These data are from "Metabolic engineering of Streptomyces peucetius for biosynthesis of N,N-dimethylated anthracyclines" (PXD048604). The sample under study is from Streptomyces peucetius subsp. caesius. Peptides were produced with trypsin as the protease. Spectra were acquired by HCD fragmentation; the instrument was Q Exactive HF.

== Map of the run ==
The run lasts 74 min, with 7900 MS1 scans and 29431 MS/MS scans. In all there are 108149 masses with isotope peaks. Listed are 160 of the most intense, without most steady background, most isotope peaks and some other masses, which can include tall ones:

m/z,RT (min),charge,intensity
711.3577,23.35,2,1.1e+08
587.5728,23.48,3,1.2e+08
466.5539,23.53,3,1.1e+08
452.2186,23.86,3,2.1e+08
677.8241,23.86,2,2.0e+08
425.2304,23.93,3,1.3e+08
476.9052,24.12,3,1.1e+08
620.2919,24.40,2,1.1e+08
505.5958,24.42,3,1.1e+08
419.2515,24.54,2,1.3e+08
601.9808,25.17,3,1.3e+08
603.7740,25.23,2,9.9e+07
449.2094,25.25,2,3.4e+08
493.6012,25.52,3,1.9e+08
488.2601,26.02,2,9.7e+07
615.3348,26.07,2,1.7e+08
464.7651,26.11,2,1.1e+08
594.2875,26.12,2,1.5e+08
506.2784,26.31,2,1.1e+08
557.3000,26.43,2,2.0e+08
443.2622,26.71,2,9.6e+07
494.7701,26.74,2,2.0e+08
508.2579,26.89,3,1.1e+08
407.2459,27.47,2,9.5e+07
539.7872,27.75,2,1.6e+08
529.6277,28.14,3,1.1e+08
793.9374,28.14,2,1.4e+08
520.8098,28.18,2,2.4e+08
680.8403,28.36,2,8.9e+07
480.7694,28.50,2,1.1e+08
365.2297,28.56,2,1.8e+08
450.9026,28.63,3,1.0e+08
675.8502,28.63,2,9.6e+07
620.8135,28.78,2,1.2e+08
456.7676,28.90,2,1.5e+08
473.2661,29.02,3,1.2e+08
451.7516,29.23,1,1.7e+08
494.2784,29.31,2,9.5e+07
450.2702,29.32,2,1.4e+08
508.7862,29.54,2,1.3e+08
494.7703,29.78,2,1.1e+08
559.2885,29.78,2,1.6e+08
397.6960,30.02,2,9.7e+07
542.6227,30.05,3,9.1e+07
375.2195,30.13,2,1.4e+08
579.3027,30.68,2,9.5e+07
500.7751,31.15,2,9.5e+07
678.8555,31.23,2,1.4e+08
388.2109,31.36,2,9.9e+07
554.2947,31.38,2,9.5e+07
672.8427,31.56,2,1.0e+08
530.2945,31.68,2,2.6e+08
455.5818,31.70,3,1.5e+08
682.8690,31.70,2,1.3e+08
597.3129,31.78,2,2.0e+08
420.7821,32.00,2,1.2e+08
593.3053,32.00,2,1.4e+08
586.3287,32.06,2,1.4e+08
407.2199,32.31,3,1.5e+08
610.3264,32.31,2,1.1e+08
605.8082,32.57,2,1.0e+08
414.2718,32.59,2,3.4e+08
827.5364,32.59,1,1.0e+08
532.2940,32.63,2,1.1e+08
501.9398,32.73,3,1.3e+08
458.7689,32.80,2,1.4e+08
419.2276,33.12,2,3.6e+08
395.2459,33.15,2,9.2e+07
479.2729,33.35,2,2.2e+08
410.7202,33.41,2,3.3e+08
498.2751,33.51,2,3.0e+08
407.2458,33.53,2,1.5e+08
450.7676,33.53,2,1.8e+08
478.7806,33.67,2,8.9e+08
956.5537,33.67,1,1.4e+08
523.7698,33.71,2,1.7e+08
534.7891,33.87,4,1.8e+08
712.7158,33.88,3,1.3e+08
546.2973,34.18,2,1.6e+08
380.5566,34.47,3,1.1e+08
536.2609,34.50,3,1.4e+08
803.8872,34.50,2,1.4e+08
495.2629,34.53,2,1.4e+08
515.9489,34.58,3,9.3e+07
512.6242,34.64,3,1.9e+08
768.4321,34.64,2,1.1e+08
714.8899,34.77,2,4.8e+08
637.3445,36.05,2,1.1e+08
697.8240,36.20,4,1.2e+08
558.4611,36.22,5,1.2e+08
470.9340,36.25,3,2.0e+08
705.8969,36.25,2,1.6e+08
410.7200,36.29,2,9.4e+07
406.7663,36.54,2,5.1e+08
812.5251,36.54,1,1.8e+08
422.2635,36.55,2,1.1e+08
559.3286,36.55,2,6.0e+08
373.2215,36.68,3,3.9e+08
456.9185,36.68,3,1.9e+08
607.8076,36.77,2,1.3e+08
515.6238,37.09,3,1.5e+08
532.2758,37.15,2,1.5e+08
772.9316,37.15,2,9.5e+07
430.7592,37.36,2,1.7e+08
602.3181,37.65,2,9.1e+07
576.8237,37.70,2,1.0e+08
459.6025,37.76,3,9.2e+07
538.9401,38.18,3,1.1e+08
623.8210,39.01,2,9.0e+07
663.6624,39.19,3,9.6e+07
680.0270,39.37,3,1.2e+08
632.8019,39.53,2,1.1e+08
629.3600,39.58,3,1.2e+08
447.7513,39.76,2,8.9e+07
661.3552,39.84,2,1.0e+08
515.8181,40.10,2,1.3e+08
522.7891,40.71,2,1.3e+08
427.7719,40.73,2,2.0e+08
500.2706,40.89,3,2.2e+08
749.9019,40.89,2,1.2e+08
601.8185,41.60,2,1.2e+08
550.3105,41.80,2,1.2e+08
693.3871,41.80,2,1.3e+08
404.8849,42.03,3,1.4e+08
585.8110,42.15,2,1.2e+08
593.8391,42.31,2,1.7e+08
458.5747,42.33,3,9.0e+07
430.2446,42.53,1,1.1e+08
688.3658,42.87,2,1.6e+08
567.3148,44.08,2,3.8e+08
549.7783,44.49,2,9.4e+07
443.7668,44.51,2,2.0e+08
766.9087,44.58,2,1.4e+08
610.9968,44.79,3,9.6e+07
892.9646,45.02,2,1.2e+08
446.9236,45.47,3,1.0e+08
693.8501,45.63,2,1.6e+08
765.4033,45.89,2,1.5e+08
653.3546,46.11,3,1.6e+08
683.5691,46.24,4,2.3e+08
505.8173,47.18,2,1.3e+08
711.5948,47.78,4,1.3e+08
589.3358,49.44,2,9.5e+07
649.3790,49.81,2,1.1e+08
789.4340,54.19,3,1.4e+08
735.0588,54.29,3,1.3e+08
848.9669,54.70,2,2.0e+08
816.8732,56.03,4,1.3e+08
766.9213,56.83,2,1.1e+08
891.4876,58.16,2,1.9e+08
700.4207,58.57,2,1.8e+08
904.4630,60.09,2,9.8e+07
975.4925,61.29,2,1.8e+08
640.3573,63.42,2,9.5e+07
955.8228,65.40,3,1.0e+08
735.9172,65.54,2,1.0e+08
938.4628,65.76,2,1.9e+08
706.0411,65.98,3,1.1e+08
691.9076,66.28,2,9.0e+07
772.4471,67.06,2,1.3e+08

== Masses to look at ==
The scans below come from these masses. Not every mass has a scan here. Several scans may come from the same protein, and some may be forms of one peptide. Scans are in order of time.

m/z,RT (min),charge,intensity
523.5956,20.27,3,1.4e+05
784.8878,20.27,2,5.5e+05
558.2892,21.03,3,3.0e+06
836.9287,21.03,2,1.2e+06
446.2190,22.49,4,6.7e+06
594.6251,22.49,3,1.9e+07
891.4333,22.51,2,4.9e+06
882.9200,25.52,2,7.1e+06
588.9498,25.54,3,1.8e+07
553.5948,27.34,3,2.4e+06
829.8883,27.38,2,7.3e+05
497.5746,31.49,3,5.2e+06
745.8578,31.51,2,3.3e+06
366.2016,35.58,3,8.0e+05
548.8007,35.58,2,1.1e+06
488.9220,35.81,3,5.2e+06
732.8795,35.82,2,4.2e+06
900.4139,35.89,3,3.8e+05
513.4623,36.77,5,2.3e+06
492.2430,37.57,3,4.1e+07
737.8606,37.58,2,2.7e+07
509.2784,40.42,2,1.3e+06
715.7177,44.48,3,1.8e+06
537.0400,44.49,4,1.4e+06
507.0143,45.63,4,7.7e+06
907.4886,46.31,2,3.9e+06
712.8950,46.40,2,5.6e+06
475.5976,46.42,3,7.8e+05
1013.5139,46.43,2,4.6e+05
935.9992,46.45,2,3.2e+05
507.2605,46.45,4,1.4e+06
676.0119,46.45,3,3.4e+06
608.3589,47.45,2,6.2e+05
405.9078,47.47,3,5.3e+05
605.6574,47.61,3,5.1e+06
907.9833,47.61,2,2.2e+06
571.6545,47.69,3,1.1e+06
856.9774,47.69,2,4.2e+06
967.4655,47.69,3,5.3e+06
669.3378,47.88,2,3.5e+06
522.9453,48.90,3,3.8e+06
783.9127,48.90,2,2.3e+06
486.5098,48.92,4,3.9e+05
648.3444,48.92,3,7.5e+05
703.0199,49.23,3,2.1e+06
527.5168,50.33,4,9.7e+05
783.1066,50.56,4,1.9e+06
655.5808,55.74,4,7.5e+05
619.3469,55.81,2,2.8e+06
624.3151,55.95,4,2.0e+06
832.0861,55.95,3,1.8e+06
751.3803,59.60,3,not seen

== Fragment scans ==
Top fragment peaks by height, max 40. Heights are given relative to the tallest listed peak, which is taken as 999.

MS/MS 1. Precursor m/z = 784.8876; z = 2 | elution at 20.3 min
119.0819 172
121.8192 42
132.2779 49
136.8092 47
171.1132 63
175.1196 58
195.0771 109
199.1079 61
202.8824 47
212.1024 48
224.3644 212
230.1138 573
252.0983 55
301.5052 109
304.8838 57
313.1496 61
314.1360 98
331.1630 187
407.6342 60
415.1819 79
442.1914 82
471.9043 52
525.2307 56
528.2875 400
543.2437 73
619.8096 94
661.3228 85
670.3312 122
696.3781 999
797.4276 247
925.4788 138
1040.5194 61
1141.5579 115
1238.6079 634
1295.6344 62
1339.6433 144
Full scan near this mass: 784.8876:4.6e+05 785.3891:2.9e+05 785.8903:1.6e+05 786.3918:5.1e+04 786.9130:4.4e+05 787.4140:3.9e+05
Suggested sequence: TQTPTDQTPAPGQAR [high, 99%]
Ions assigned: 171.11 [internal TP-CO], 175.12 [y1], 199.11 [internal TP], 212.10 [b2-H2O], 230.11 [b2], 313.15 [b3-H2O], 314.14 [b3-NH3], 331.16 [b3], 415.18 [internal TPTD], 442.19 [internal PTDQ], 528.29 [y5], 543.24 [internal PTDQT], 619.81 [y12++], 661.32 [y13-H2O++], 670.33 [y13++], 696.38 [y7], 797.43 [y8], 925.48 [y9], 1040.52 [y10], 1141.56 [y11], 1238.61 [y12], 1339.64 [y13]

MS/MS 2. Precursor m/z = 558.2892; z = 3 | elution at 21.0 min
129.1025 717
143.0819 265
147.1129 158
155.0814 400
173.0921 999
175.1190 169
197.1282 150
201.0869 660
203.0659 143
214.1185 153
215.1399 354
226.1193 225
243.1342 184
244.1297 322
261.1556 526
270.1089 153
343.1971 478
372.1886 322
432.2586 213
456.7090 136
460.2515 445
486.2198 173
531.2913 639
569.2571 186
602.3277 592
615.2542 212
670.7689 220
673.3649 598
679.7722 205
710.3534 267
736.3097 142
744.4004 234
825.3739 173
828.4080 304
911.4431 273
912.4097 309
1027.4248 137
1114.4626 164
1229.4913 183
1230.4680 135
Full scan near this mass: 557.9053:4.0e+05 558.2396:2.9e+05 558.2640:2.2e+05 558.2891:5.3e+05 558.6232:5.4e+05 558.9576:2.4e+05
Suggested sequence: KDVPTTGETAAAAAQNK [high, 99%]
Ions assigned: 129.10 [y1-H2O], 143.08 [internal AA], 147.11 [y1], 155.08 [internal TA-H2O], 173.09 [internal TA], 197.13 [internal VP], 214.12 [internal AAA], 226.12 [b2-H2O], 244.13 [b2], 261.16 [y2], 343.20 [b3], 372.19 [y3-NH3], 460.25 [y4], 486.22 [internal PTTGE], 531.29 [y5], 602.33 [y6], 673.36 [y7], 744.40 [y8], 828.41 [b8], 911.44 [b9-H2O]

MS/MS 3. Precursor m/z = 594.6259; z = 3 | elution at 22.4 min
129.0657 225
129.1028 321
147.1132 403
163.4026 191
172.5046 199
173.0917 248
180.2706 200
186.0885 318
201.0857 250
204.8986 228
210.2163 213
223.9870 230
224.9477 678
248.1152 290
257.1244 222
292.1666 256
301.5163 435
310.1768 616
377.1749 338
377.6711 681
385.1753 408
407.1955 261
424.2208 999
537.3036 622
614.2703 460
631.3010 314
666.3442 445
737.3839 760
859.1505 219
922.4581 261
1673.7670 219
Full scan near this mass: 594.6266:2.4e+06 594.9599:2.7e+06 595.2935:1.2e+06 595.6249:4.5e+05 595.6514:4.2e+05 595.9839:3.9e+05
Suggested sequence: QHHEVGTAGQAEINYK [high, 99%]
Ions assigned: 129.07 [internal AG], 129.10 [y1-H2O], 147.11 [y1], 173.09 [internal TA], 186.09 [internal GQ], 201.09 [internal AE], 248.12 [b2-H2O], 257.12 [internal AGQ], 292.17 [y2-H2O], 310.18 [y2], 385.18 [b3-H2O], 407.20 [y3-NH3], 424.22 [y3], 537.30 [y4], 614.27 [b5-NH3], 631.30 [b5], 666.34 [y5], 737.38 [y6], 922.46 [y8]

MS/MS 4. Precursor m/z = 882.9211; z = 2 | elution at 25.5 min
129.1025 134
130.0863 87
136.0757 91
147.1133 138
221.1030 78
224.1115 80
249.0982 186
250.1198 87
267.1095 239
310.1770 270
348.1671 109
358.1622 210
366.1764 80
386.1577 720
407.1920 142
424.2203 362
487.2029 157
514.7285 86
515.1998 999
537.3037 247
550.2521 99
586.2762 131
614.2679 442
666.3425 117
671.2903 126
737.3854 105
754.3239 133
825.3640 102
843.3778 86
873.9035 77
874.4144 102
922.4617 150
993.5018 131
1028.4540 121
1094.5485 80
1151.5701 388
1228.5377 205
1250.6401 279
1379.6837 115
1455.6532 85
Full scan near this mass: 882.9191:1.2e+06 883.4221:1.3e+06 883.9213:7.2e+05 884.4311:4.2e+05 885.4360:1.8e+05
Against scan 3, this peptide measures about 17.03 Da lighter. Shared peaks include scan 3's y1, y2, y3, y4, y5, y6 and y8. Moved by the same mass: scan 3's b5 to 614.27.
Suggested sequence: [Gln->pyro-Glu]-QHHEVGTAGQAEINYK [high, 99%]
Ions assigned: 129.10 [y1-H2O], 130.09 [y1-NH3], 136.08 [imm Y], 147.11 [y1], 221.10 [a2], 249.10 [b2], 267.11 [internal HE], 310.18 [y2], 348.17 [internal HEV-H2O], 358.16 [a3], 366.18 [internal HEV], 386.16 [b3], 407.19 [y3-NH3], 424.22 [y3], 487.20 [a4], 514.73 [b10++], 515.20 [b4], 537.30 [y4], 550.25 [b11++], 586.28 [a5], 614.27 [b5], 666.34 [y5], 671.29 [b6], 737.39 [y6], 754.32 [b7-H2O], 825.36 [b8-H2O], 843.38 [b8], 874.41 [parent-NH3++], 922.46 [y8], 993.50 [y9], 1028.45 [b10], 1094.55 [y10], 1151.57 [y11], 1228.54 [b12], 1250.64 [y12], 1379.68 [y13], 1455.65 [b14]

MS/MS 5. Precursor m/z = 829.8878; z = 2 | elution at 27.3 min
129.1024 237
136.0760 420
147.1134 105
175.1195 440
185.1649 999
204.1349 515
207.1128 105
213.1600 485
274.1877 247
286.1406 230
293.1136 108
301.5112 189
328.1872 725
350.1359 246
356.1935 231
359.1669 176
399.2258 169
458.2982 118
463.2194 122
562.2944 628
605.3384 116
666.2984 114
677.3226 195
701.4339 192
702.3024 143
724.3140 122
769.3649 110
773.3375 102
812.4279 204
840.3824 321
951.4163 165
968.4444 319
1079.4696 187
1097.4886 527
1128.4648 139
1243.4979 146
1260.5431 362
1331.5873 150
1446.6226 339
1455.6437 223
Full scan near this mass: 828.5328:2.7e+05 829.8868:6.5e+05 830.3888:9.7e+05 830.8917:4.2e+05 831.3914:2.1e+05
Suggested sequence: IVDAYEQYDSRN[Deamidated]GK [high, 99%]
Ions assigned: 129.10 [y1-H2O], 136.08 [imm Y], 147.11 [y1], 185.16 [a2], 204.13 [y2], 213.16 [b2], 286.14 [internal VDA], 293.11 [internal YE], 328.19 [b3], 350.14 [internal DAY], 359.17 [internal DSR], 399.23 [b4], 562.29 [b5], 666.30 [y11++], 677.32 [y6], 840.38 [y7], 951.42 [y8-NH3], 968.44 [y8], 1079.47 [b9-H2O], 1097.49 [b9], 1260.54 [y10], 1331.59 [y11], 1446.62 [y12], 1455.64 [b12]

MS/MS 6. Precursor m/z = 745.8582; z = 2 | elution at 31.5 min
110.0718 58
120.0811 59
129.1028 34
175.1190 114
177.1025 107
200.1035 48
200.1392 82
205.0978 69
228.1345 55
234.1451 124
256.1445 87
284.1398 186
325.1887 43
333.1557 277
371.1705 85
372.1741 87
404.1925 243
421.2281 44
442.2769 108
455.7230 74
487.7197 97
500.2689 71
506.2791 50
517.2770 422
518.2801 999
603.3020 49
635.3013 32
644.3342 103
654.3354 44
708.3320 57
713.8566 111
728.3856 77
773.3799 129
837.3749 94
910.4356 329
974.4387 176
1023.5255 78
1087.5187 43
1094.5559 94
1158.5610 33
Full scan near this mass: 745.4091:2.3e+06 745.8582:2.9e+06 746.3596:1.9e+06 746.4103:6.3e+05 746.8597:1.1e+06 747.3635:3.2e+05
Suggested sequence: GFQAIHESDM[Oxidation]ALR [high, 99%]
Ions assigned: 110.07 [imm H], 120.08 [imm F], 175.12 [y1], 177.10 [a2], 205.10 [b2], 333.16 [b3], 404.19 [b4], 442.28 [y4-CH4SO], 455.72 [y8-CH4SO++], 487.72 [y8++], 506.28 [y4], 517.28 [b5], 603.30 [y5-H2O], 635.30 [y11-NH3++], 644.33 [y6-CH4SO], 654.34 [b6], 708.33 [y6], 713.86 [parent-CH4SO++], 773.38 [y7-CH4SO], 837.37 [y7], 910.44 [y8-CH4SO], 974.44 [y8], 1023.53 [y9-CH4SO], 1087.52 [y9], 1094.56 [y10-CH4SO], 1158.56 [y10]

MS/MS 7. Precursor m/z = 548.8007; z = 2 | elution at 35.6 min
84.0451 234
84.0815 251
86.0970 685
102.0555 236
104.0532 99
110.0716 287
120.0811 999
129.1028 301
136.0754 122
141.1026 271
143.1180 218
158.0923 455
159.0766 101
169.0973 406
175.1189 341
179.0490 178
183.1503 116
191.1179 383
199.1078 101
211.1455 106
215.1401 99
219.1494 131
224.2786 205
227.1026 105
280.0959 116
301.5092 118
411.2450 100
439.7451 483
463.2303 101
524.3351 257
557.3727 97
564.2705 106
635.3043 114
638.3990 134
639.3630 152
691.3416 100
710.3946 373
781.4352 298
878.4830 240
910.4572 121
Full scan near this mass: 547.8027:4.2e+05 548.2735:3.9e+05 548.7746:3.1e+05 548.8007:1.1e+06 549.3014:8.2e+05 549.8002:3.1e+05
Suggested sequence: AFPAADIHVR [high, 99%]
Ions assigned: 86.10 [imm L/I], 110.07 [imm H], 120.08 [imm F], 141.10 [internal PA-CO], 158.09 [y1-NH3], 169.10 [internal PA], 175.12 [y1], 191.12 [a2], 411.25 [y3], 439.75 [y8++], 524.34 [y4], 639.36 [y5], 710.39 [y6], 781.44 [y7], 878.48 [y8]

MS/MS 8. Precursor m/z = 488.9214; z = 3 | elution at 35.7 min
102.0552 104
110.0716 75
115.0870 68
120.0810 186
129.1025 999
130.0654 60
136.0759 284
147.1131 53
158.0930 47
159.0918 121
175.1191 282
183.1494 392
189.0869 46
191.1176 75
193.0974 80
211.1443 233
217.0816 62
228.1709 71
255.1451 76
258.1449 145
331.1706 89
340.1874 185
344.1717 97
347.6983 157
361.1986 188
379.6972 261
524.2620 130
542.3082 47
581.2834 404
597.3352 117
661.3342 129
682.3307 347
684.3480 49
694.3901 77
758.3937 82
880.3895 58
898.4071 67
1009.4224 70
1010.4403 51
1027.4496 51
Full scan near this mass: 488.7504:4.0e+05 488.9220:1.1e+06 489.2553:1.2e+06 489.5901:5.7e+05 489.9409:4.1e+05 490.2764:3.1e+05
Suggested sequence: VKPLESETGYWR [high, 98%]
Ions assigned: 102.06 [imm E], 136.08 [imm Y], 158.09 [y1-NH3], 159.09 [imm W], 175.12 [y1], 189.09 [internal ES-CO], 211.14 [b2-NH3], 217.08 [internal ES], 228.17 [b2], 340.19 [internal PLE], 344.17 [y2-NH3], 361.20 [y2], 524.26 [y3], 581.28 [y4], 682.33 [y5], 880.39 [y7-H2O], 898.41 [y7], 1027.45 [y8]

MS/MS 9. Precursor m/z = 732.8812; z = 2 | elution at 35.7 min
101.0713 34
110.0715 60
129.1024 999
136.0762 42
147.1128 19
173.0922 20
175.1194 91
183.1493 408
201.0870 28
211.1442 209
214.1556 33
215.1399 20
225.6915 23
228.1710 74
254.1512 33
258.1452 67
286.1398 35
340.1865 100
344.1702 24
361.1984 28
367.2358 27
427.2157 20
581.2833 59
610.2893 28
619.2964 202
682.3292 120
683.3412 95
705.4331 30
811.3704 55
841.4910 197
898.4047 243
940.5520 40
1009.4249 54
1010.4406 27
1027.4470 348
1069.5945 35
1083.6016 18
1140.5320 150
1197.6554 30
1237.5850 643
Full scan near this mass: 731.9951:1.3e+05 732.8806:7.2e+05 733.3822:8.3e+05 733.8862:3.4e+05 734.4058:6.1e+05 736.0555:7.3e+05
Same neutral mass as scan 8, in a different charge state and at about the same time. Shared peaks include that scan's b2, y1, y2, y4, y5, y7 and y8.
Suggested sequence: VKPLESETGYWR [high, 99%]
Ions assigned: 136.08 [imm Y], 175.12 [y1], 211.14 [b2-NH3], 228.17 [b2], 340.19 [internal PLE], 344.17 [y2-NH3], 361.20 [y2], 427.22 [internal PLES], 581.28 [y4], 610.29 [y10-H2O++], 619.30 [y10++], 682.33 [y5], 683.34 [y11++], 811.37 [y6], 898.40 [y7], 1027.45 [y8], 1140.53 [y9], 1237.59 [y10]

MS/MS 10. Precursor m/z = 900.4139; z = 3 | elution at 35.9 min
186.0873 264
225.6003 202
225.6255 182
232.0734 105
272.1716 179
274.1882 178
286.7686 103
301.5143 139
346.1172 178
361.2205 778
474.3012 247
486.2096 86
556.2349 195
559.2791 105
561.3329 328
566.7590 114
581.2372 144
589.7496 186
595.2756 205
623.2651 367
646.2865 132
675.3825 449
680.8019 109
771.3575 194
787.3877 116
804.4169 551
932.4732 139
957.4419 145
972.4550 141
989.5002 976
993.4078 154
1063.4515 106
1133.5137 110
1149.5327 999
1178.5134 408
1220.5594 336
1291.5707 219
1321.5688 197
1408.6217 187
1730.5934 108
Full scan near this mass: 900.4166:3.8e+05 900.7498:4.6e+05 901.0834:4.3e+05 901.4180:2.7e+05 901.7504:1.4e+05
Suggested sequence: NANWHPQNTDLSTAC[Carbamidomethyl]GQENSISVR [high, 99%]
Ions assigned: 186.09 [b2], 232.07 [internal AC[Carbamidomethyl]], 274.19 [y2], 346.12 [internal C[Carbamidomethyl]GQ], 361.22 [y3], 474.30 [y4], 486.21 [b4], 556.23 [internal PQNTD], 561.33 [y5], 566.76 [y10-NH3++], 581.24 [b10-NH3++], 589.75 [b10++], 623.27 [b5], 646.29 [b11++], 675.38 [y6], 680.80 [b12-H2O++], 787.39 [y7-NH3], 804.42 [y7], 932.47 [y8], 989.50 [y9], 1063.45 [b9], 1149.53 [y10], 1178.51 [b10], 1220.56 [y11], 1291.57 [b11], 1408.62 [y13]

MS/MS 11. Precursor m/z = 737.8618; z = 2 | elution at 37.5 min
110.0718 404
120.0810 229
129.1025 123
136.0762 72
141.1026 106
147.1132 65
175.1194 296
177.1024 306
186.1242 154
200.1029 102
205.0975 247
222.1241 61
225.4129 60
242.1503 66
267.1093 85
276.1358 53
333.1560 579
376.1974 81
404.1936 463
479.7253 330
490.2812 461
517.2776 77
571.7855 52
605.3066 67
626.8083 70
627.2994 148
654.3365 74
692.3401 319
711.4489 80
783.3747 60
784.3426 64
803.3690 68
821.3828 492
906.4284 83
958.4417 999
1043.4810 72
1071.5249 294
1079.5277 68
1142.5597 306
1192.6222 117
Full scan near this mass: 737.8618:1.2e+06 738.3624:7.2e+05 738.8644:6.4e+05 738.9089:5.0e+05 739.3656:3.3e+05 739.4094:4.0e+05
Relative to scan 6, this peptide measures about 15.99 Da lighter. The peaks in common include scan 6's b2, b3, b4, b5, b6 and y1. Shifted by that mass, divided by the ion's charge: scan 6's y4 to 490.28, y6 to 692.34, y7 to 821.38, y8 to 958.44, y8++ to 479.73.
Suggested sequence: GFQAIHESDMALR [high, 99%]
Ions assigned: 110.07 [imm H], 120.08 [imm F], 175.12 [y1], 177.10 [a2], 200.10 [internal QA], 205.10 [b2], 267.11 [internal HE], 276.14 [internal FQ], 333.16 [b3], 376.20 [a4], 404.19 [b4], 479.73 [y8++], 490.28 [y4], 517.28 [b5], 571.79 [y10++], 605.31 [y5], 626.81 [y11-H2O++], 627.30 [y11-NH3++], 654.34 [b6], 692.34 [y6], 783.37 [b7], 803.37 [y7-H2O], 821.38 [y7], 958.44 [y8], 1071.52 [y9], 1142.56 [y10]

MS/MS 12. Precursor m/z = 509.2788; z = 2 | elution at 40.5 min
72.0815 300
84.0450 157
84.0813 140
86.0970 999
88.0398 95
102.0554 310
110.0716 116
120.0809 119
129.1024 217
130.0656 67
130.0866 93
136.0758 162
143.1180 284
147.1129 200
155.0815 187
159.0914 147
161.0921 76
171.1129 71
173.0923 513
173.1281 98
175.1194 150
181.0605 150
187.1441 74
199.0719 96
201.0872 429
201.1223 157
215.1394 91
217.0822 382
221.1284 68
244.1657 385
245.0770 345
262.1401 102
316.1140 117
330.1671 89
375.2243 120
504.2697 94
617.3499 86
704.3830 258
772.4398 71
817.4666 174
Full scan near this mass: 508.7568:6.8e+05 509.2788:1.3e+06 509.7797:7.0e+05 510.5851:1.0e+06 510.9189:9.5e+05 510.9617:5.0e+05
Suggested sequence: AEISLELDK [high, 99%]
Ions assigned: 84.05 [imm E-H2O], 84.08 [imm K-NH3], 86.10 [imm L/I], 88.04 [imm D], 102.06 [imm E], 129.10 [y1-H2O], 130.09 [y1-NH3], 147.11 [y1], 173.09 [a2], 201.09 [b2], 262.14 [y2], 330.17 [internal EIS], 375.22 [y3], 504.27 [y4], 617.35 [y5], 704.38 [y6], 817.47 [y7]

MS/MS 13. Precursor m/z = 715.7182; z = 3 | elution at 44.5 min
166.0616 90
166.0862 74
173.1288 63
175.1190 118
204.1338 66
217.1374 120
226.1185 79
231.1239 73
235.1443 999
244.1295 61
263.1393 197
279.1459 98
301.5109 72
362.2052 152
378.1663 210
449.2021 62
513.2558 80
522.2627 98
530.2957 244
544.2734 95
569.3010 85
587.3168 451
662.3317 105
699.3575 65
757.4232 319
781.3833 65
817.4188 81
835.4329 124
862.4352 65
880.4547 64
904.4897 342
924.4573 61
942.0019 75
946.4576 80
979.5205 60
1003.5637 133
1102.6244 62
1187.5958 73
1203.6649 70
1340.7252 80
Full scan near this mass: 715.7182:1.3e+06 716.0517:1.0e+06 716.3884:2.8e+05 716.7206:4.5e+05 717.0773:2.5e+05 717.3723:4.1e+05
Suggested sequence: YVDAIDKHTVVFGIGPAGTGK [high, 99%]
Ions assigned: 204.13 [y2], 226.12 [internal GPA], 235.14 [a2], 244.13 [internal DK], 263.14 [b2], 362.21 [y4], 378.17 [b3], 449.20 [b4], 513.26 [b9-H2O++], 522.26 [b9++], 530.30 [y6], 544.27 [b5-H2O], 569.30 [y7-H2O], 587.32 [y7], 757.42 [y9], 904.49 [y10], 924.46 [b8-H2O], 942.00 [y19++], 1003.56 [y11], 1102.62 [y12], 1203.66 [y13], 1340.73 [y14]

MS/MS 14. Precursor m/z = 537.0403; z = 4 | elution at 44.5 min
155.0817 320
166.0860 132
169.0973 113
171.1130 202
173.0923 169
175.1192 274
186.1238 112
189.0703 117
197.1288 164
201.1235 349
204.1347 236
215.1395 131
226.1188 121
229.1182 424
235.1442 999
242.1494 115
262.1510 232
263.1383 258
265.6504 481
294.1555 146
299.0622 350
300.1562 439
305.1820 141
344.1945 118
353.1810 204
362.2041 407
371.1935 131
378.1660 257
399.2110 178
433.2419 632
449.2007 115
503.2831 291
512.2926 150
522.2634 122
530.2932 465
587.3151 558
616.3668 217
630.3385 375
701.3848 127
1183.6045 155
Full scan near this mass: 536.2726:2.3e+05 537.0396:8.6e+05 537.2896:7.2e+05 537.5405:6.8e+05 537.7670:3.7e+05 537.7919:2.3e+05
The same neutral mass as scan 13, at another charge and at about the same time. Shared peaks include scan 13's b2, b3, b4, b9++, y2, y4, y6 and y7.
Suggested sequence: YVDAIDKHTVVFGIGPAGTGK [high, 99%]
Ions assigned: 155.08 [internal GP], 169.10 [internal PA], 171.11 [internal GI], 173.09 [y4-NH3++], 186.12 [y2-H2O], 201.12 [internal TV], 204.13 [y2], 226.12 [internal GPA], 229.12 [internal ID], 235.14 [a2], 263.14 [b2], 265.65 [y6++], 300.16 [internal DAI], 305.18 [y3], 344.19 [y4-H2O], 362.20 [y4], 378.17 [b3], 433.24 [y5], 449.20 [b4], 522.26 [b9++], 530.29 [y6], 587.32 [y7]

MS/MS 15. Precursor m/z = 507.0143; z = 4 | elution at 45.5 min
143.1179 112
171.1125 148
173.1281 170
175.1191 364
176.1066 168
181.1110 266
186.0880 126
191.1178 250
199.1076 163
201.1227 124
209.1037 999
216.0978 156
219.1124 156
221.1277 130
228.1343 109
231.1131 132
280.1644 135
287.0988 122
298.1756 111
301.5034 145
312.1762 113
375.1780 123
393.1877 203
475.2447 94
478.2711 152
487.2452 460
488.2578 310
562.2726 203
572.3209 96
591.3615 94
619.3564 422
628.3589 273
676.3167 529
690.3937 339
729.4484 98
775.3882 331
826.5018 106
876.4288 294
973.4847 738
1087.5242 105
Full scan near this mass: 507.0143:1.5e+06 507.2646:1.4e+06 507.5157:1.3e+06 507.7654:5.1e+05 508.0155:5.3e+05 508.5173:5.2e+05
Suggested sequence: HAPSLLAFTNPTVNSYHR [high, 99%]
Ions assigned: 171.11 [internal PT-CO], 173.13 [internal SL-CO], 175.12 [y1], 181.11 [a2], 191.12 [internal AF-CO], 199.11 [internal PT], 201.12 [internal SL], 209.10 [b2], 216.10 [internal TN], 219.11 [internal AF], 280.16 [internal PSL-H2O], 298.18 [internal PSL], 312.18 [y2], 375.18 [b4-H2O], 393.19 [b4], 475.24 [y3], 487.25 [y8++], 488.26 [b5-H2O], 562.27 [y4], 591.36 [a6], 619.36 [b6], 676.32 [y5], 690.39 [b7], 775.39 [y6], 876.43 [y7], 973.48 [y8], 1087.52 [y9]

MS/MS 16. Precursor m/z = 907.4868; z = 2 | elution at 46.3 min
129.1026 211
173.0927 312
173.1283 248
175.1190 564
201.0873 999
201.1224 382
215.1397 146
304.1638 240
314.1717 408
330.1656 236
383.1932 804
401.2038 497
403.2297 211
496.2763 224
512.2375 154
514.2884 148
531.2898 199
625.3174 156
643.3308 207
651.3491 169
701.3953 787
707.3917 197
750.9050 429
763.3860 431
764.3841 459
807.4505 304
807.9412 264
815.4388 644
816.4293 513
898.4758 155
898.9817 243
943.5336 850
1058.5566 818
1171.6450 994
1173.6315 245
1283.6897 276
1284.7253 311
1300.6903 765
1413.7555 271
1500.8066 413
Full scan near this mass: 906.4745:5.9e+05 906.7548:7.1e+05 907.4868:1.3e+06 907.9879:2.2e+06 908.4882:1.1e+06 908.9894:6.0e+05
Relative to scan 12, the neutral mass is about 796.42 Da heavier. Shared peaks include scan 12's b2. Shifted by that mass: that scan's y1 to 943.53 (y8 here), y2 to 1058.56 (y9 here), y3 to 1171.65 (y10 here), y4 to 1300.69 (y11 here), y6 to 1500.81 (y13 here).
Suggested sequence: AEISLELDKNGLQVER [high, 99%]
Ions assigned: 173.09 [a2], 173.13 [internal IS-CO], 175.12 [y1], 201.09 [b2], 201.12 [internal IS], 304.16 [y2], 314.17 [b3], 330.17 [internal EIS], 383.19 [b4-H2O], 401.20 [b4], 403.23 [y3], 496.28 [b5-H2O], 514.29 [b5], 531.29 [y4], 625.32 [b6-H2O], 643.33 [b6], 701.40 [y6], 707.39 [y12++], 750.91 [y13++], 807.45 [y14++], 815.44 [y7], 898.48 [parent-H2O++], 898.98 [parent-NH3++], 943.53 [y8], 1058.56 [y9], 1171.65 [y10], 1283.69 [b12], 1300.69 [y11], 1500.81 [y13]

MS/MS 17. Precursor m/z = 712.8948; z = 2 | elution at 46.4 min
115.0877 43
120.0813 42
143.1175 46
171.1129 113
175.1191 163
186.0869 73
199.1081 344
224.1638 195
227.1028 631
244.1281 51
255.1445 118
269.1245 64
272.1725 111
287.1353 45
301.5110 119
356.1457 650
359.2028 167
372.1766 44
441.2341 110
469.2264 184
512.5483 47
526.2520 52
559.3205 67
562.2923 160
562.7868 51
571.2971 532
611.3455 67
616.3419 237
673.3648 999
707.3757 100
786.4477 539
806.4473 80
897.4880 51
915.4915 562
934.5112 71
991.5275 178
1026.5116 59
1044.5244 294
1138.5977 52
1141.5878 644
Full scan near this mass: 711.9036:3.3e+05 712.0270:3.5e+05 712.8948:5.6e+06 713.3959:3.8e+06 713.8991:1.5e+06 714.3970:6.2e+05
Suggested sequence: LGLPEEIGGTVSPR [high, 99%]
Ions assigned: 143.12 [a2], 171.11 [b2], 175.12 [y1], 199.11 [internal PE-CO], 227.10 [internal PE], 255.14 [y2-NH3], 272.17 [y2], 356.15 [internal PEE], 359.20 [y3], 372.18 [internal EEI], 469.23 [internal LPEE], 526.25 [internal PEEIG], 559.32 [y5], 562.29 [y11-H2O++], 562.79 [y11-NH3++], 571.30 [y11++], 616.34 [y6], 673.36 [y7], 786.45 [y8], 897.49 [y9-H2O], 915.49 [y9], 1044.52 [y10], 1141.59 [y11]

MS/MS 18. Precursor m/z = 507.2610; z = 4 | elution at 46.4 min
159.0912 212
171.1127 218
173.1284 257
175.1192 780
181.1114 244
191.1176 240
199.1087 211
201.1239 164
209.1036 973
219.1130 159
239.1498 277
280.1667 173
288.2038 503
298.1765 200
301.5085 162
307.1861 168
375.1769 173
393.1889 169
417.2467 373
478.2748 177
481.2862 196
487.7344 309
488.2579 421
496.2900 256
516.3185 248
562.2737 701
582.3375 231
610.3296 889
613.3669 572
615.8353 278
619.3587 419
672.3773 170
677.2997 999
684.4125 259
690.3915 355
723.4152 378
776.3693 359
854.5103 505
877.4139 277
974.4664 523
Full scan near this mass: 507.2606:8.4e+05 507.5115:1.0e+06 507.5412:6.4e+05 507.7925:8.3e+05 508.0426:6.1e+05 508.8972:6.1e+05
Relative to scan 15, this peptide measures about 0.99 Da heavier. Recurring here: scan 15's b2, b4, b6, b7, y1 and y4. Moved by the same mass, divided by the ion's charge: that scan's y5 to 677.30, y6 to 776.37, y7 to 877.41, y8 to 974.47, y8++ to 487.73.
Suggested sequence: HAPSLLAFTNPTVN[Deamidated]SYHR [high, 99%]
Ions assigned: 171.11 [internal PT-CO], 173.13 [internal SL-CO], 175.12 [y1], 181.11 [a2], 191.12 [internal AF-CO], 199.11 [internal PT], 201.12 [internal SL], 209.10 [b2], 219.11 [internal AF], 280.17 [internal PSL-H2O], 298.18 [internal PSL], 375.18 [b4-H2O], 393.19 [b4], 487.73 [y8++], 488.26 [b5-H2O], 562.27 [y4], 619.36 [b6], 672.38 [b7-H2O], 677.30 [y5], 690.39 [b7], 776.37 [y6], 877.41 [y7], 974.47 [y8]

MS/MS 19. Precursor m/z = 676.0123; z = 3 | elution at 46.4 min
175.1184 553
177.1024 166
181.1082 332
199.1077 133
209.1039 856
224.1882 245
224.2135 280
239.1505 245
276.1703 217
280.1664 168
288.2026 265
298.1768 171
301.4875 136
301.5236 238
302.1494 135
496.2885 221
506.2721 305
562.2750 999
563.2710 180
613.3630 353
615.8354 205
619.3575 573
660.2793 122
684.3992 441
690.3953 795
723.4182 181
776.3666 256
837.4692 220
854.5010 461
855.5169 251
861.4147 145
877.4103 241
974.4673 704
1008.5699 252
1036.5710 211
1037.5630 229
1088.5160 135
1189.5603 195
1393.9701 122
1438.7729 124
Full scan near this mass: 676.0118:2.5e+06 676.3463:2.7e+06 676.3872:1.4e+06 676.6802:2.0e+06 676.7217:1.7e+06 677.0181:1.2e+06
Same neutral mass as scan 18, in a different charge state and at about the same time. Recurring here: scan 18's b2, b6, b7, y1, y4, y6, y7 and y8.
Suggested sequence: HAPSLLAFTNPTVN[Deamidated]SYHR [high, 98%]
Ions assigned: 175.12 [y1], 181.11 [a2], 199.11 [internal PT], 209.10 [b2], 280.17 [internal PSL-H2O], 298.18 [internal PSL], 506.27 [b5], 562.28 [y4], 619.36 [b6], 660.28 [y5-NH3], 690.40 [b7], 776.37 [y6], 837.47 [b8], 877.41 [y7], 974.47 [y8], 1088.52 [y9], 1189.56 [y10]

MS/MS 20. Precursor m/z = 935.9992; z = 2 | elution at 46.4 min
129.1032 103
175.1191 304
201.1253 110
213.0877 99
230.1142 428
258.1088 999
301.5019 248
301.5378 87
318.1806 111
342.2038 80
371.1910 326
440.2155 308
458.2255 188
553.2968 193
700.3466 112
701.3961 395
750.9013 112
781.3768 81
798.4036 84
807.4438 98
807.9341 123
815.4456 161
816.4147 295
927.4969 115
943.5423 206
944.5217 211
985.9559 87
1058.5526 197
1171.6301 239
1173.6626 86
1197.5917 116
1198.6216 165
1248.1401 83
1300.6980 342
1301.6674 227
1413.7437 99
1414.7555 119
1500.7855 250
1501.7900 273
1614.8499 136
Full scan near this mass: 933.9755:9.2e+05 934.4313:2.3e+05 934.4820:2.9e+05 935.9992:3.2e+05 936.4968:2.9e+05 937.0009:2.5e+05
Against scan 16, this peptide measures about 57.02 Da heavier. Shared peaks include scan 16's y7, y8, y9, y10, y11, y13, y13++ and y14++. Shifted by that mass: that scan's b2 to 258.11, b3 to 371.19, b4 to 458.23, b6 to 700.35.
Suggested sequence: [Carbamidomethyl]-AEISLELDKNGLQVER [medium, 70%]
Ions assigned: 175.12 [y1], 230.11 [a2], 258.11 [b2], 371.19 [b3], 440.22 [b4-H2O], 458.23 [b4], 553.30 [b5-H2O], 700.35 [b6], 701.40 [y6], 750.90 [y13++], 798.40 [y7-NH3], 807.44 [y14++], 815.45 [y7], 927.50 [parent-NH3++], 943.54 [y8], 1058.55 [y9], 1171.63 [y10], 1300.70 [y11], 1413.74 [y12], 1414.76 [y12 isotope], 1500.79 [y13], 1501.79 [y13 isotope]

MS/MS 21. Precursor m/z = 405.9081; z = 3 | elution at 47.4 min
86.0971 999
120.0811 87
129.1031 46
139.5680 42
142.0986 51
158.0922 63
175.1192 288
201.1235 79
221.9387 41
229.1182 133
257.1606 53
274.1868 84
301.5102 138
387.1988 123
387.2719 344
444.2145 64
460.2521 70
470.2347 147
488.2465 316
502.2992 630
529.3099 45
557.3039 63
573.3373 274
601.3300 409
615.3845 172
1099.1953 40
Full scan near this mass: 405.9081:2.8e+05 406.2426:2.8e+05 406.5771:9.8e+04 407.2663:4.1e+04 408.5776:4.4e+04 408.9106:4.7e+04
Suggested sequence: RTETLIDLVR [high, 99%]
Ions assigned: 86.10 [imm L/I], 158.09 [y1-NH3], 175.12 [y1], 201.12 [internal ID-CO], 229.12 [internal ID], 257.16 [y2-NH3], 274.19 [y2], 387.20 [b3], 387.27 [y3], 460.25 [a4], 470.23 [b4-H2O], 488.25 [b4], 502.30 [y4], 573.34 [a5], 601.33 [b5], 615.38 [y5]

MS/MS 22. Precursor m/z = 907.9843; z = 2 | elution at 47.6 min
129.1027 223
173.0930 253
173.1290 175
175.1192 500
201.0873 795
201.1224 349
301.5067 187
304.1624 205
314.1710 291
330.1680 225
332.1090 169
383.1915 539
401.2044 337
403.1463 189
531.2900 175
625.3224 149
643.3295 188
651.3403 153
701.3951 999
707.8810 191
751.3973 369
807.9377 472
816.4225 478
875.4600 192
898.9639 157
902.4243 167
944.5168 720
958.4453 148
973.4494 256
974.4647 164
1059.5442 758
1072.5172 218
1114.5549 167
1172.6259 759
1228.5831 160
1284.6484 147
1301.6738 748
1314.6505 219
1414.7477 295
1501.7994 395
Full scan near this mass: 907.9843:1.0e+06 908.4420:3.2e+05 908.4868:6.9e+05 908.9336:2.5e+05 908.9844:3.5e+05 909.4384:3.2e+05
Against scan 16, this peptide measures about 0.99 Da heavier. The peaks in common include scan 16's b2, b3, b4, b6, y1, y2, y4 and y6. Shifted by that mass: that scan's y7 to 816.42, y8 to 944.52, y9 to 1059.54, y10 to 1172.63, y11 to 1301.67.
Suggested sequence: AEISLELDKN[Deamidated]GLQVER [high, 99%]
Ions assigned: 173.09 [a2], 173.13 [internal IS-CO], 175.12 [y1], 201.09 [b2], 201.12 [internal IS], 304.16 [y2], 314.17 [b3], 330.17 [internal EIS], 383.19 [b4-H2O], 401.20 [b4], 531.29 [y4], 625.32 [b6-H2O], 643.33 [b6], 651.34 [y11++], 701.40 [y6], 707.88 [y12++], 751.40 [y13++], 807.94 [y14++], 816.42 [y7], 944.52 [y8], 1059.54 [y9], 1114.55 [b10], 1172.63 [y10], 1301.67 [y11], 1414.75 [y12], 1501.80 [y13]

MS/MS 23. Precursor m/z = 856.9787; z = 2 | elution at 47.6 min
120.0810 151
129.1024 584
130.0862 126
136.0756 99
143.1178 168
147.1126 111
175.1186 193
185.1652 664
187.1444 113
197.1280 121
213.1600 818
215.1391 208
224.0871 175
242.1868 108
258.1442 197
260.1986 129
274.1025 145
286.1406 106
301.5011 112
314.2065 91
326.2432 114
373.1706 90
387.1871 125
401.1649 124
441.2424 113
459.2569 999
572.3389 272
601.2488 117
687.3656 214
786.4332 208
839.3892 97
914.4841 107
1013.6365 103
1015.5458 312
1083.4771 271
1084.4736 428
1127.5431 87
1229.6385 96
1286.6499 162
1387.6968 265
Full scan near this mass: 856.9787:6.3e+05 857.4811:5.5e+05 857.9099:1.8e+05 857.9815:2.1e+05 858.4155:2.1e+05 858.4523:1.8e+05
Suggested sequence: IVITGDVTQVDLPGGTK [high, 99%]
Ions assigned: 129.10 [y1-H2O], 130.09 [y1-NH3], 147.11 [y1], 185.17 [a2], 187.14 [internal IT-CO], 197.13 [internal IT-H2O], 213.16 [b2], 215.14 [internal IT], 274.10 [internal TGD], 314.21 [internal VIT], 326.24 [b3], 373.17 [internal TGDV], 387.19 [internal ITGD], 441.24 [y5-H2O], 459.26 [y5], 572.34 [y6], 687.37 [y7], 786.43 [y8], 914.48 [y9], 1015.55 [y10], 1229.64 [y12], 1286.65 [y13], 1387.70 [y14]

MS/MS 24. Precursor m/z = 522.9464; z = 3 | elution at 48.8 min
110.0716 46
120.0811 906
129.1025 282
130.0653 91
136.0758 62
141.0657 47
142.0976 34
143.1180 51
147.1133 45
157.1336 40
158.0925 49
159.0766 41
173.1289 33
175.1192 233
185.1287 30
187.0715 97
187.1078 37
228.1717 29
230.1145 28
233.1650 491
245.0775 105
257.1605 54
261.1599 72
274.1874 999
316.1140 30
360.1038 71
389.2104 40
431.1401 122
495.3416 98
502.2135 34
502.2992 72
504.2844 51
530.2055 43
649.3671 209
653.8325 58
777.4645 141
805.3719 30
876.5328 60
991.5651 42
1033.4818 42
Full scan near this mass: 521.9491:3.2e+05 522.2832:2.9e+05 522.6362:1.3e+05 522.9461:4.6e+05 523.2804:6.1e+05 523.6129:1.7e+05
Suggested sequence: FIADEDVKFIDVR [high, 99%]
Ions assigned: 120.08 [imm F], 157.13 [internal IA-CO], 158.09 [y1-NH3], 159.08 [internal AD-CO], 175.12 [y1], 185.13 [internal IA], 187.07 [internal AD], 228.17 [internal VK], 233.17 [a2], 245.08 [internal DE], 257.16 [y2-NH3], 261.16 [b2], 274.19 [y2], 316.11 [internal ADE], 360.10 [internal DED], 389.21 [y3], 431.14 [internal ADED], 502.30 [y4], 504.28 [internal KFID], 649.37 [y5], 653.83 [y11++], 777.46 [y6], 876.53 [y7], 991.57 [y8]

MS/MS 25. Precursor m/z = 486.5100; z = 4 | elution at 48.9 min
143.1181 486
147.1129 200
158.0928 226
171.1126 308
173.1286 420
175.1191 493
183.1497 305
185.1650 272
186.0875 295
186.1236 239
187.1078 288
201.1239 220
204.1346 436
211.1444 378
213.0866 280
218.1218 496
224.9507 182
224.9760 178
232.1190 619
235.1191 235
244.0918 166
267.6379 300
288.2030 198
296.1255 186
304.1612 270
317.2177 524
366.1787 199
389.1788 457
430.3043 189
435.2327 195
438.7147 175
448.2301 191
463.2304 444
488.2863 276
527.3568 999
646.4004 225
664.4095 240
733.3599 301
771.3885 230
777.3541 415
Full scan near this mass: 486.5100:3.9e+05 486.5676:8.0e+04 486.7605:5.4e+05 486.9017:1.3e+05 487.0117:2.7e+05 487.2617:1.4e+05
Suggested sequence: PDIHAAGDVANAFHPLLGK [high, 99%]
Ions assigned: 143.12 [internal VA-CO], 147.11 [y1], 158.09 [internal AN-CO], 171.11 [internal VA], 183.15 [internal PL-CO], 186.09 [internal AN], 186.12 [y2-H2O], 187.11 [y2-NH3], 204.13 [y2], 211.14 [internal PL], 213.09 [b2], 232.12 [b4++], 235.12 [internal HP], 244.09 [internal AGD], 267.64 [b5++], 317.22 [y3], 366.18 [internal DIH], 389.18 [b8++], 430.30 [y4], 435.23 [a4], 438.71 [b9++], 463.23 [b4], 527.36 [y5], 664.41 [y6], 777.35 [b8]

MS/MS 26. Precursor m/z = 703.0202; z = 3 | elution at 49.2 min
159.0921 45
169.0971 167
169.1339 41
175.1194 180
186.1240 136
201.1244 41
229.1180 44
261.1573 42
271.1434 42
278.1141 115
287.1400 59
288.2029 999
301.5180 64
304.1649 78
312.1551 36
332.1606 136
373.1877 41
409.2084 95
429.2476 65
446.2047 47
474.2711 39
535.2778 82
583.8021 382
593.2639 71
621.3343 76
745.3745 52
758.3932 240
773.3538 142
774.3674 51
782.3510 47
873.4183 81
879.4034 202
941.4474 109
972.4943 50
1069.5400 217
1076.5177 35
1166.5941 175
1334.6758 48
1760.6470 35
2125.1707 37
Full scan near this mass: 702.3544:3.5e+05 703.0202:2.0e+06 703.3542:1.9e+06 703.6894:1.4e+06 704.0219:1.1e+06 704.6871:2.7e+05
Suggested sequence: [Carbamidomethyl]-YKGGYFPAPPVDHFADLR [low, 60%]; alternatively YK[Carbamidomethyl]GGYFPAPPVDHFADLR [very low, 15%]
The site of the modification is ambiguous.
Ions assigned, assuming the first: 169.10 [internal PA], 175.12 [y1], 186.12 [internal KG], 201.12 [internal DL-CO], 229.12 [internal DL], 278.11 [internal GGY], 288.20 [y2], 312.16 [internal PVD], 332.16 [b2-NH3], 409.21 [internal PPVD], 446.20 [b4-NH3], 474.27 [y4], 535.28 [y9++], 583.80 [y10++], 621.33 [y5], 758.39 [y6], 773.35 [b6], 873.42 [y7], 941.45 [b8], 972.49 [y8], 1069.54 [y9], 1166.59 [y10], 1334.68 [y12]

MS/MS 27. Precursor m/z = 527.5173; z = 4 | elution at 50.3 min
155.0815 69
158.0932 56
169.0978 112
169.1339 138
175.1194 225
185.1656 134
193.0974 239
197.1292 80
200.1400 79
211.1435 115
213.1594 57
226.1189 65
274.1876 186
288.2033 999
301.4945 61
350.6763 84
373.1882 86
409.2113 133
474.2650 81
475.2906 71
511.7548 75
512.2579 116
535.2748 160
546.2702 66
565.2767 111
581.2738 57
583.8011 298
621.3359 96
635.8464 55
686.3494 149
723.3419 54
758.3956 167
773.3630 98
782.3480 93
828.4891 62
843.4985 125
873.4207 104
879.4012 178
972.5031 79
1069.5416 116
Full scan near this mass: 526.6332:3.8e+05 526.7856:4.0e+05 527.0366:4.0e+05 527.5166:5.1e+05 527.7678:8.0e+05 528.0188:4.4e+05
Suggested sequence: [Carbamidomethyl]-YKGGYFPAPPVDHFADLR [medium, 65%]; alternatively YK[Carbamidomethyl]GGYFPAPPVDHFADLR [very low, 10%]
The site of the modification is ambiguous.
Ions assigned, assuming the first: 158.09 [y1-NH3], 169.10 [internal PA], 169.13 [internal PV-CO], 175.12 [y1], 193.10 [a1], 197.13 [internal PV], 288.20 [y2], 409.21 [internal PPVD], 474.27 [y4], 535.27 [y9++], 546.27 [internal PPVDH], 583.80 [y10++], 621.34 [y5], 758.40 [y6], 773.36 [b6], 873.42 [y7], 1069.54 [y9]

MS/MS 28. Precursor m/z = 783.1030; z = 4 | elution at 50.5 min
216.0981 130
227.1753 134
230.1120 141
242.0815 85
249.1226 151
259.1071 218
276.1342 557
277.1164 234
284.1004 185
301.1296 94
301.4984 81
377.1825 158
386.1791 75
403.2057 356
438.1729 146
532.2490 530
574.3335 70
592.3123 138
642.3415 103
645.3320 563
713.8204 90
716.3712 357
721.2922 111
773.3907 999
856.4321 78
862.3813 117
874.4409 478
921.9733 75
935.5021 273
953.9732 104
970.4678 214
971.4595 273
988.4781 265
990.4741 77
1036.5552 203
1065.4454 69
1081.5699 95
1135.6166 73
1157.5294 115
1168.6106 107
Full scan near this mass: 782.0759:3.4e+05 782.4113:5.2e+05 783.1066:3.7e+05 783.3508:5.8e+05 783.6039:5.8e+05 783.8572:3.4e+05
Suggested sequence: FQTSANESFYHIDSEAGAWNTGAIENNR [low, 45%]; alternatively FQTSANESFYHIDSEAGAWNTGALENNR [low, 45%]
Leucine and isoleucine cannot be told apart here.
Ions assigned, assuming the first: 216.10 [internal NT], 230.11 [internal QT], 259.11 [b2-NH3], 276.13 [b2], 301.13 [internal YH], 377.18 [b3], 386.18 [y3-NH3], 403.21 [y3], 532.25 [y4], 645.33 [y5], 716.37 [y6], 773.39 [y7], 856.43 [y8-H2O], 874.44 [y8], 970.47 [y9-H2O], 971.46 [y9-NH3], 988.48 [y9], 1157.53 [y10-NH3]

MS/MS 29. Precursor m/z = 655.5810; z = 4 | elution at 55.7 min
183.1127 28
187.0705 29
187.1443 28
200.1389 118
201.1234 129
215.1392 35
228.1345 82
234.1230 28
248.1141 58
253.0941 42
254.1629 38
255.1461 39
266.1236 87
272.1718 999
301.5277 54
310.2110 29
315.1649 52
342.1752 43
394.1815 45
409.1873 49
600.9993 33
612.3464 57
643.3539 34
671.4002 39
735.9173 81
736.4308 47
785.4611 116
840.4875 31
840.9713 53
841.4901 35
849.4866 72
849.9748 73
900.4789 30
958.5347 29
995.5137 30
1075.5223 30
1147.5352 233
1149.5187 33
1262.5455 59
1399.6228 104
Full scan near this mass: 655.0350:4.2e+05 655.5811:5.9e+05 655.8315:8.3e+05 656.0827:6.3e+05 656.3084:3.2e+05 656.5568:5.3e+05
Suggested sequence: TVNINFFIHDPITGEQYSRDPR [low, 60%]
Ions assigned: 183.11 [b2-H2O], 201.12 [b2], 254.16 [y2-H2O], 255.15 [y2-NH3], 272.17 [y2], 315.16 [b3], 342.18 [internal NIN], 409.19 [internal NFF]

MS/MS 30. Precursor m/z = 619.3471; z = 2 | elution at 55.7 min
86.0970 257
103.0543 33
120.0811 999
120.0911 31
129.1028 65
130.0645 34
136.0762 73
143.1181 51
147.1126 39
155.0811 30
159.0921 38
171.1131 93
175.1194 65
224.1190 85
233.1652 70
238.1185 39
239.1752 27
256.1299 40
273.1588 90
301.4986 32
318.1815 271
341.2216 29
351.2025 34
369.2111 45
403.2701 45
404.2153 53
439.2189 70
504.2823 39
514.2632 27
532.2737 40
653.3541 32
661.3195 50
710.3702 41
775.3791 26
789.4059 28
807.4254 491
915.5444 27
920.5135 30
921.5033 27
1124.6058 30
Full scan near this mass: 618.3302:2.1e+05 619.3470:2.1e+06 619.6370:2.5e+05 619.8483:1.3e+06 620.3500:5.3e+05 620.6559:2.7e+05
Suggested sequence: LGFLPGTLYEK [high, 99%]
Ions assigned: 86.10 [imm L/I], 120.08 [imm F], 129.10 [y1-H2O], 136.08 [imm Y], 143.12 [a2], 147.11 [y1], 155.08 [internal PG], 171.11 [b2], 238.12 [internal PGT-H2O], 256.13 [internal PGT], 318.18 [b3], 369.21 [internal LPGT], 404.22 [y7++], 439.22 [y3], 532.27 [internal PGTLY], 653.35 [y5], 661.32 [internal PGTLYE], 710.37 [y6], 789.41 [y7-H2O], 807.43 [y7], 920.51 [y8], 1124.61 [y10]

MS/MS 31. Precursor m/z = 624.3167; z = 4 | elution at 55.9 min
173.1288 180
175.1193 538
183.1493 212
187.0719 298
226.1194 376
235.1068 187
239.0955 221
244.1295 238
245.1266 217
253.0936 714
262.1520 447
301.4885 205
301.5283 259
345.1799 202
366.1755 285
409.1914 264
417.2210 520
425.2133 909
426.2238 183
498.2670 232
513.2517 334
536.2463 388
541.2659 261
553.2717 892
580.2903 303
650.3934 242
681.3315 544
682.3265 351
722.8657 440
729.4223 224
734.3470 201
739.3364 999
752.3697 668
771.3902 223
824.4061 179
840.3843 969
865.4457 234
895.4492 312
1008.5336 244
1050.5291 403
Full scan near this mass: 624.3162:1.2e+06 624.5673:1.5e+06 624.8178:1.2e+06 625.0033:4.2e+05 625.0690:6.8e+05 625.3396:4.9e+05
Suggested sequence: DKTVNINFFIHDPITGEQYSR [high, 99%]
Ions assigned: 175.12 [y1], 187.07 [internal GE], 226.12 [b2-H2O], 244.13 [b2], 245.13 [y2-NH3], 253.09 [internal HD], 262.15 [y2], 345.18 [b3], 366.18 [internal IHD], 425.21 [y3], 536.25 [y4-NH3], 541.27 [b5-NH3], 553.27 [y4], 682.33 [y5], 722.87 [b12++], 739.34 [y6], 771.39 [b13++], 840.38 [y7], 1050.53 [y9]
Likely co-fragmented peptide: LGDPIEAQALLATYGQGR (3+), giving 417.22 [y4], 681.33 [y6], 752.37 [y7], 895.45 [b9], 1008.53 [b10]

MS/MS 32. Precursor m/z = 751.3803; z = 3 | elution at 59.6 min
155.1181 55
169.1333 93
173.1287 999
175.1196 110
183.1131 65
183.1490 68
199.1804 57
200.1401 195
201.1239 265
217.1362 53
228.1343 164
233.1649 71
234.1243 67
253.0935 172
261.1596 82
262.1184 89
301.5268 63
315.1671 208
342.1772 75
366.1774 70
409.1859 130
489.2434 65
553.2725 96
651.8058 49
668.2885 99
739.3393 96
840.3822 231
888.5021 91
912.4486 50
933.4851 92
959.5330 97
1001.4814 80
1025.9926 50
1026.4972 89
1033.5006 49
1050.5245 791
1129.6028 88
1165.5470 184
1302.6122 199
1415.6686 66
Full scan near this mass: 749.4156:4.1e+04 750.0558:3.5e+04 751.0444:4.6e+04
Suggested sequence: TVNINFFIHDPITGEQYSR picked at isotope +1 [high, 99%]
Ions assigned: 173.13 [a2], 175.12 [y1], 183.11 [b2-H2O], 200.14 [internal NI-CO], 201.12 [b2], 228.13 [internal NI], 233.16 [internal FI-CO], 234.12 [internal NF-CO], 253.09 [internal HD], 261.16 [internal FI], 262.12 [internal NF], 315.17 [b3], 342.18 [internal NIN], 366.18 [internal IHD], 409.19 [internal NFF], 489.24 [internal NINF], 553.27 [y4], 651.81 [y11++], 739.34 [y6], 840.38 [y7], 912.45 [y15++], 1025.99 [y17++], 1026.50 [y17++ isotope], 1033.50 [y9-NH3], 1050.52 [y9], 1165.55 [y10], 1302.61 [y11], 1415.67 [y12]

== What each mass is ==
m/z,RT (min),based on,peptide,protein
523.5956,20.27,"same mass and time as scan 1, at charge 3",TQTPTDQTPAPGQAR,PhoH-like protein (A0ABY6I501)
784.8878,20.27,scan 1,TQTPTDQTPAPGQAR,PhoH-like protein (A0ABY6I501)
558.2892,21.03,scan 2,KDVPTTGETAAAAAQNK,-
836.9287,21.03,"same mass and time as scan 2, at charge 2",KDVPTTGETAAAAAQNK,-
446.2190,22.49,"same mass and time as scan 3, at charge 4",QHHEVGTAGQAEINYK,glnA
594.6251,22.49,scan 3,QHHEVGTAGQAEINYK,glnA
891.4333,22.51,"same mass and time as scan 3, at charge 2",QHHEVGTAGQAEINYK,glnA
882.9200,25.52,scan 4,[Gln->pyro-Glu]-QHHEVGTAGQAEINYK,glnA
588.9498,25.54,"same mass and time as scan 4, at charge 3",[Gln->pyro-Glu]-QHHEVGTAGQAEINYK,glnA
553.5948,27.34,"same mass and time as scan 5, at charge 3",IVDAYEQYDSRN[Deamidated]GK,PhoH-like protein (A0ABY6I501)
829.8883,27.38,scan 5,IVDAYEQYDSRN[Deamidated]GK,PhoH-like protein (A0ABY6I501)
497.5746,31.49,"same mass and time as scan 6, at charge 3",GFQAIHESDM[Oxidation]ALR,glnA
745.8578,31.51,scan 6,GFQAIHESDM[Oxidation]ALR,glnA
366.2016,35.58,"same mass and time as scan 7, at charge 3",AFPAADIHVR,PhoH-like protein (A0ABY6I501)
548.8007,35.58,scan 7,AFPAADIHVR,PhoH-like protein (A0ABY6I501)
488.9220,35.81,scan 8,VKPLESETGYWR,-
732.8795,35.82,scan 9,VKPLESETGYWR,-
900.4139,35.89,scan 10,NANWHPQNTDLSTAC[Carbamidomethyl]GQENSISVR,-
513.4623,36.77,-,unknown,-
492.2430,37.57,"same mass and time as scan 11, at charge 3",GFQAIHESDMALR,glnA
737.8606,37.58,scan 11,GFQAIHESDMALR,glnA
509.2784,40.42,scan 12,AEISLELDK,glnA
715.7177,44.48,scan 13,YVDAIDKHTVVFGIGPAGTGK,PhoH-like protein (A0ABY6I501)
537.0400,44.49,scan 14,YVDAIDKHTVVFGIGPAGTGK,PhoH-like protein (A0ABY6I501)
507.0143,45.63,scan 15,HAPSLLAFTNPTVNSYHR,glnA
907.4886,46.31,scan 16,AEISLELDKNGLQVER,glnA
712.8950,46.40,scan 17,LGLPEEIGGTVSPR,-
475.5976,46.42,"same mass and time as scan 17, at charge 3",LGLPEEIGGTVSPR,-
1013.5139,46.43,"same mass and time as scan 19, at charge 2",HAPSLLAFTNPTVN[Deamidated]SYHR,glnA
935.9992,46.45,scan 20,[Carbamidomethyl]-AEISLELDKNGLQVER (uncertain),"glnA, if the peptide is right"
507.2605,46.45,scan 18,HAPSLLAFTNPTVN[Deamidated]SYHR,glnA
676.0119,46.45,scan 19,HAPSLLAFTNPTVN[Deamidated]SYHR,glnA
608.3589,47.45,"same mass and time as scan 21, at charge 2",RTETLIDLVR,-
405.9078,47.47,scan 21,RTETLIDLVR,-
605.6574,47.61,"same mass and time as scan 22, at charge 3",AEISLELDKN[Deamidated]GLQVER,glnA
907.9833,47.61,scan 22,AEISLELDKN[Deamidated]GLQVER,glnA
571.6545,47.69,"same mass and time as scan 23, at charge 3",IVITGDVTQVDLPGGTK,PhoH-like protein (A0ABY6I501)
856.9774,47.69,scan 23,IVITGDVTQVDLPGGTK,PhoH-like protein (A0ABY6I501)
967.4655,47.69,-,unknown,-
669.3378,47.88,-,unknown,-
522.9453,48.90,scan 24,FIADEDVKFIDVR,glnA
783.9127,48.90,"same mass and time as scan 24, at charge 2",FIADEDVKFIDVR,glnA
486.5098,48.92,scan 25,PDIHAAGDVANAFHPLLGK,-
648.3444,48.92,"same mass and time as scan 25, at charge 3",PDIHAAGDVANAFHPLLGK,-
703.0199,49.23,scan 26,[Carbamidomethyl]-YKGGYFPAPPVDHFADLR (uncertain),"glnA, if the peptide is right"
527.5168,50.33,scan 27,[Carbamidomethyl]-YKGGYFPAPPVDHFADLR (uncertain),"glnA, if the peptide is right"
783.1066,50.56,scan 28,FQTSANESFYHIDSEAGAWNTGAIENNR (I or L uncertain),glnA
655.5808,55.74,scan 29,TVNINFFIHDPITGEQYSRDPR (uncertain),"glnA, if the peptide is right"
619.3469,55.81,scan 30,LGFLPGTLYEK,PhoH-like protein (A0ABY6I501)
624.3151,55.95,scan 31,DKTVNINFFIHDPITGEQYSR,glnA
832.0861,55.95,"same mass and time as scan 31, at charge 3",DKTVNINFFIHDPITGEQYSR,glnA
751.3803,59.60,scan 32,TVNINFFIHDPITGEQYSR picked at isotope +1,glnA

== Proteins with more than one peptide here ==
- Scans 1, 5, 7, 13, 14, 23 and 30: 6 peptides of PhoH-like protein (OGH68_11515, A0ABY6I501). These scans cover residues 2-16, 44-53, 139-159, 192-202, 636-652 and 687-700 of its 700 residues.
- Scans 3, 4, 6, 11, 12, 15, 16, 18, 19, 22, 24, 28, 31 and 32: 9 peptides of Glutamine synthetase (glnA, A0ABY6I4A8). These scans cover residues 11-23, 56-68, 82-102, 140-167, 191-222 and 303-320 of its 469 residues. Scans 20, 26, 27 and 29 may belong here too.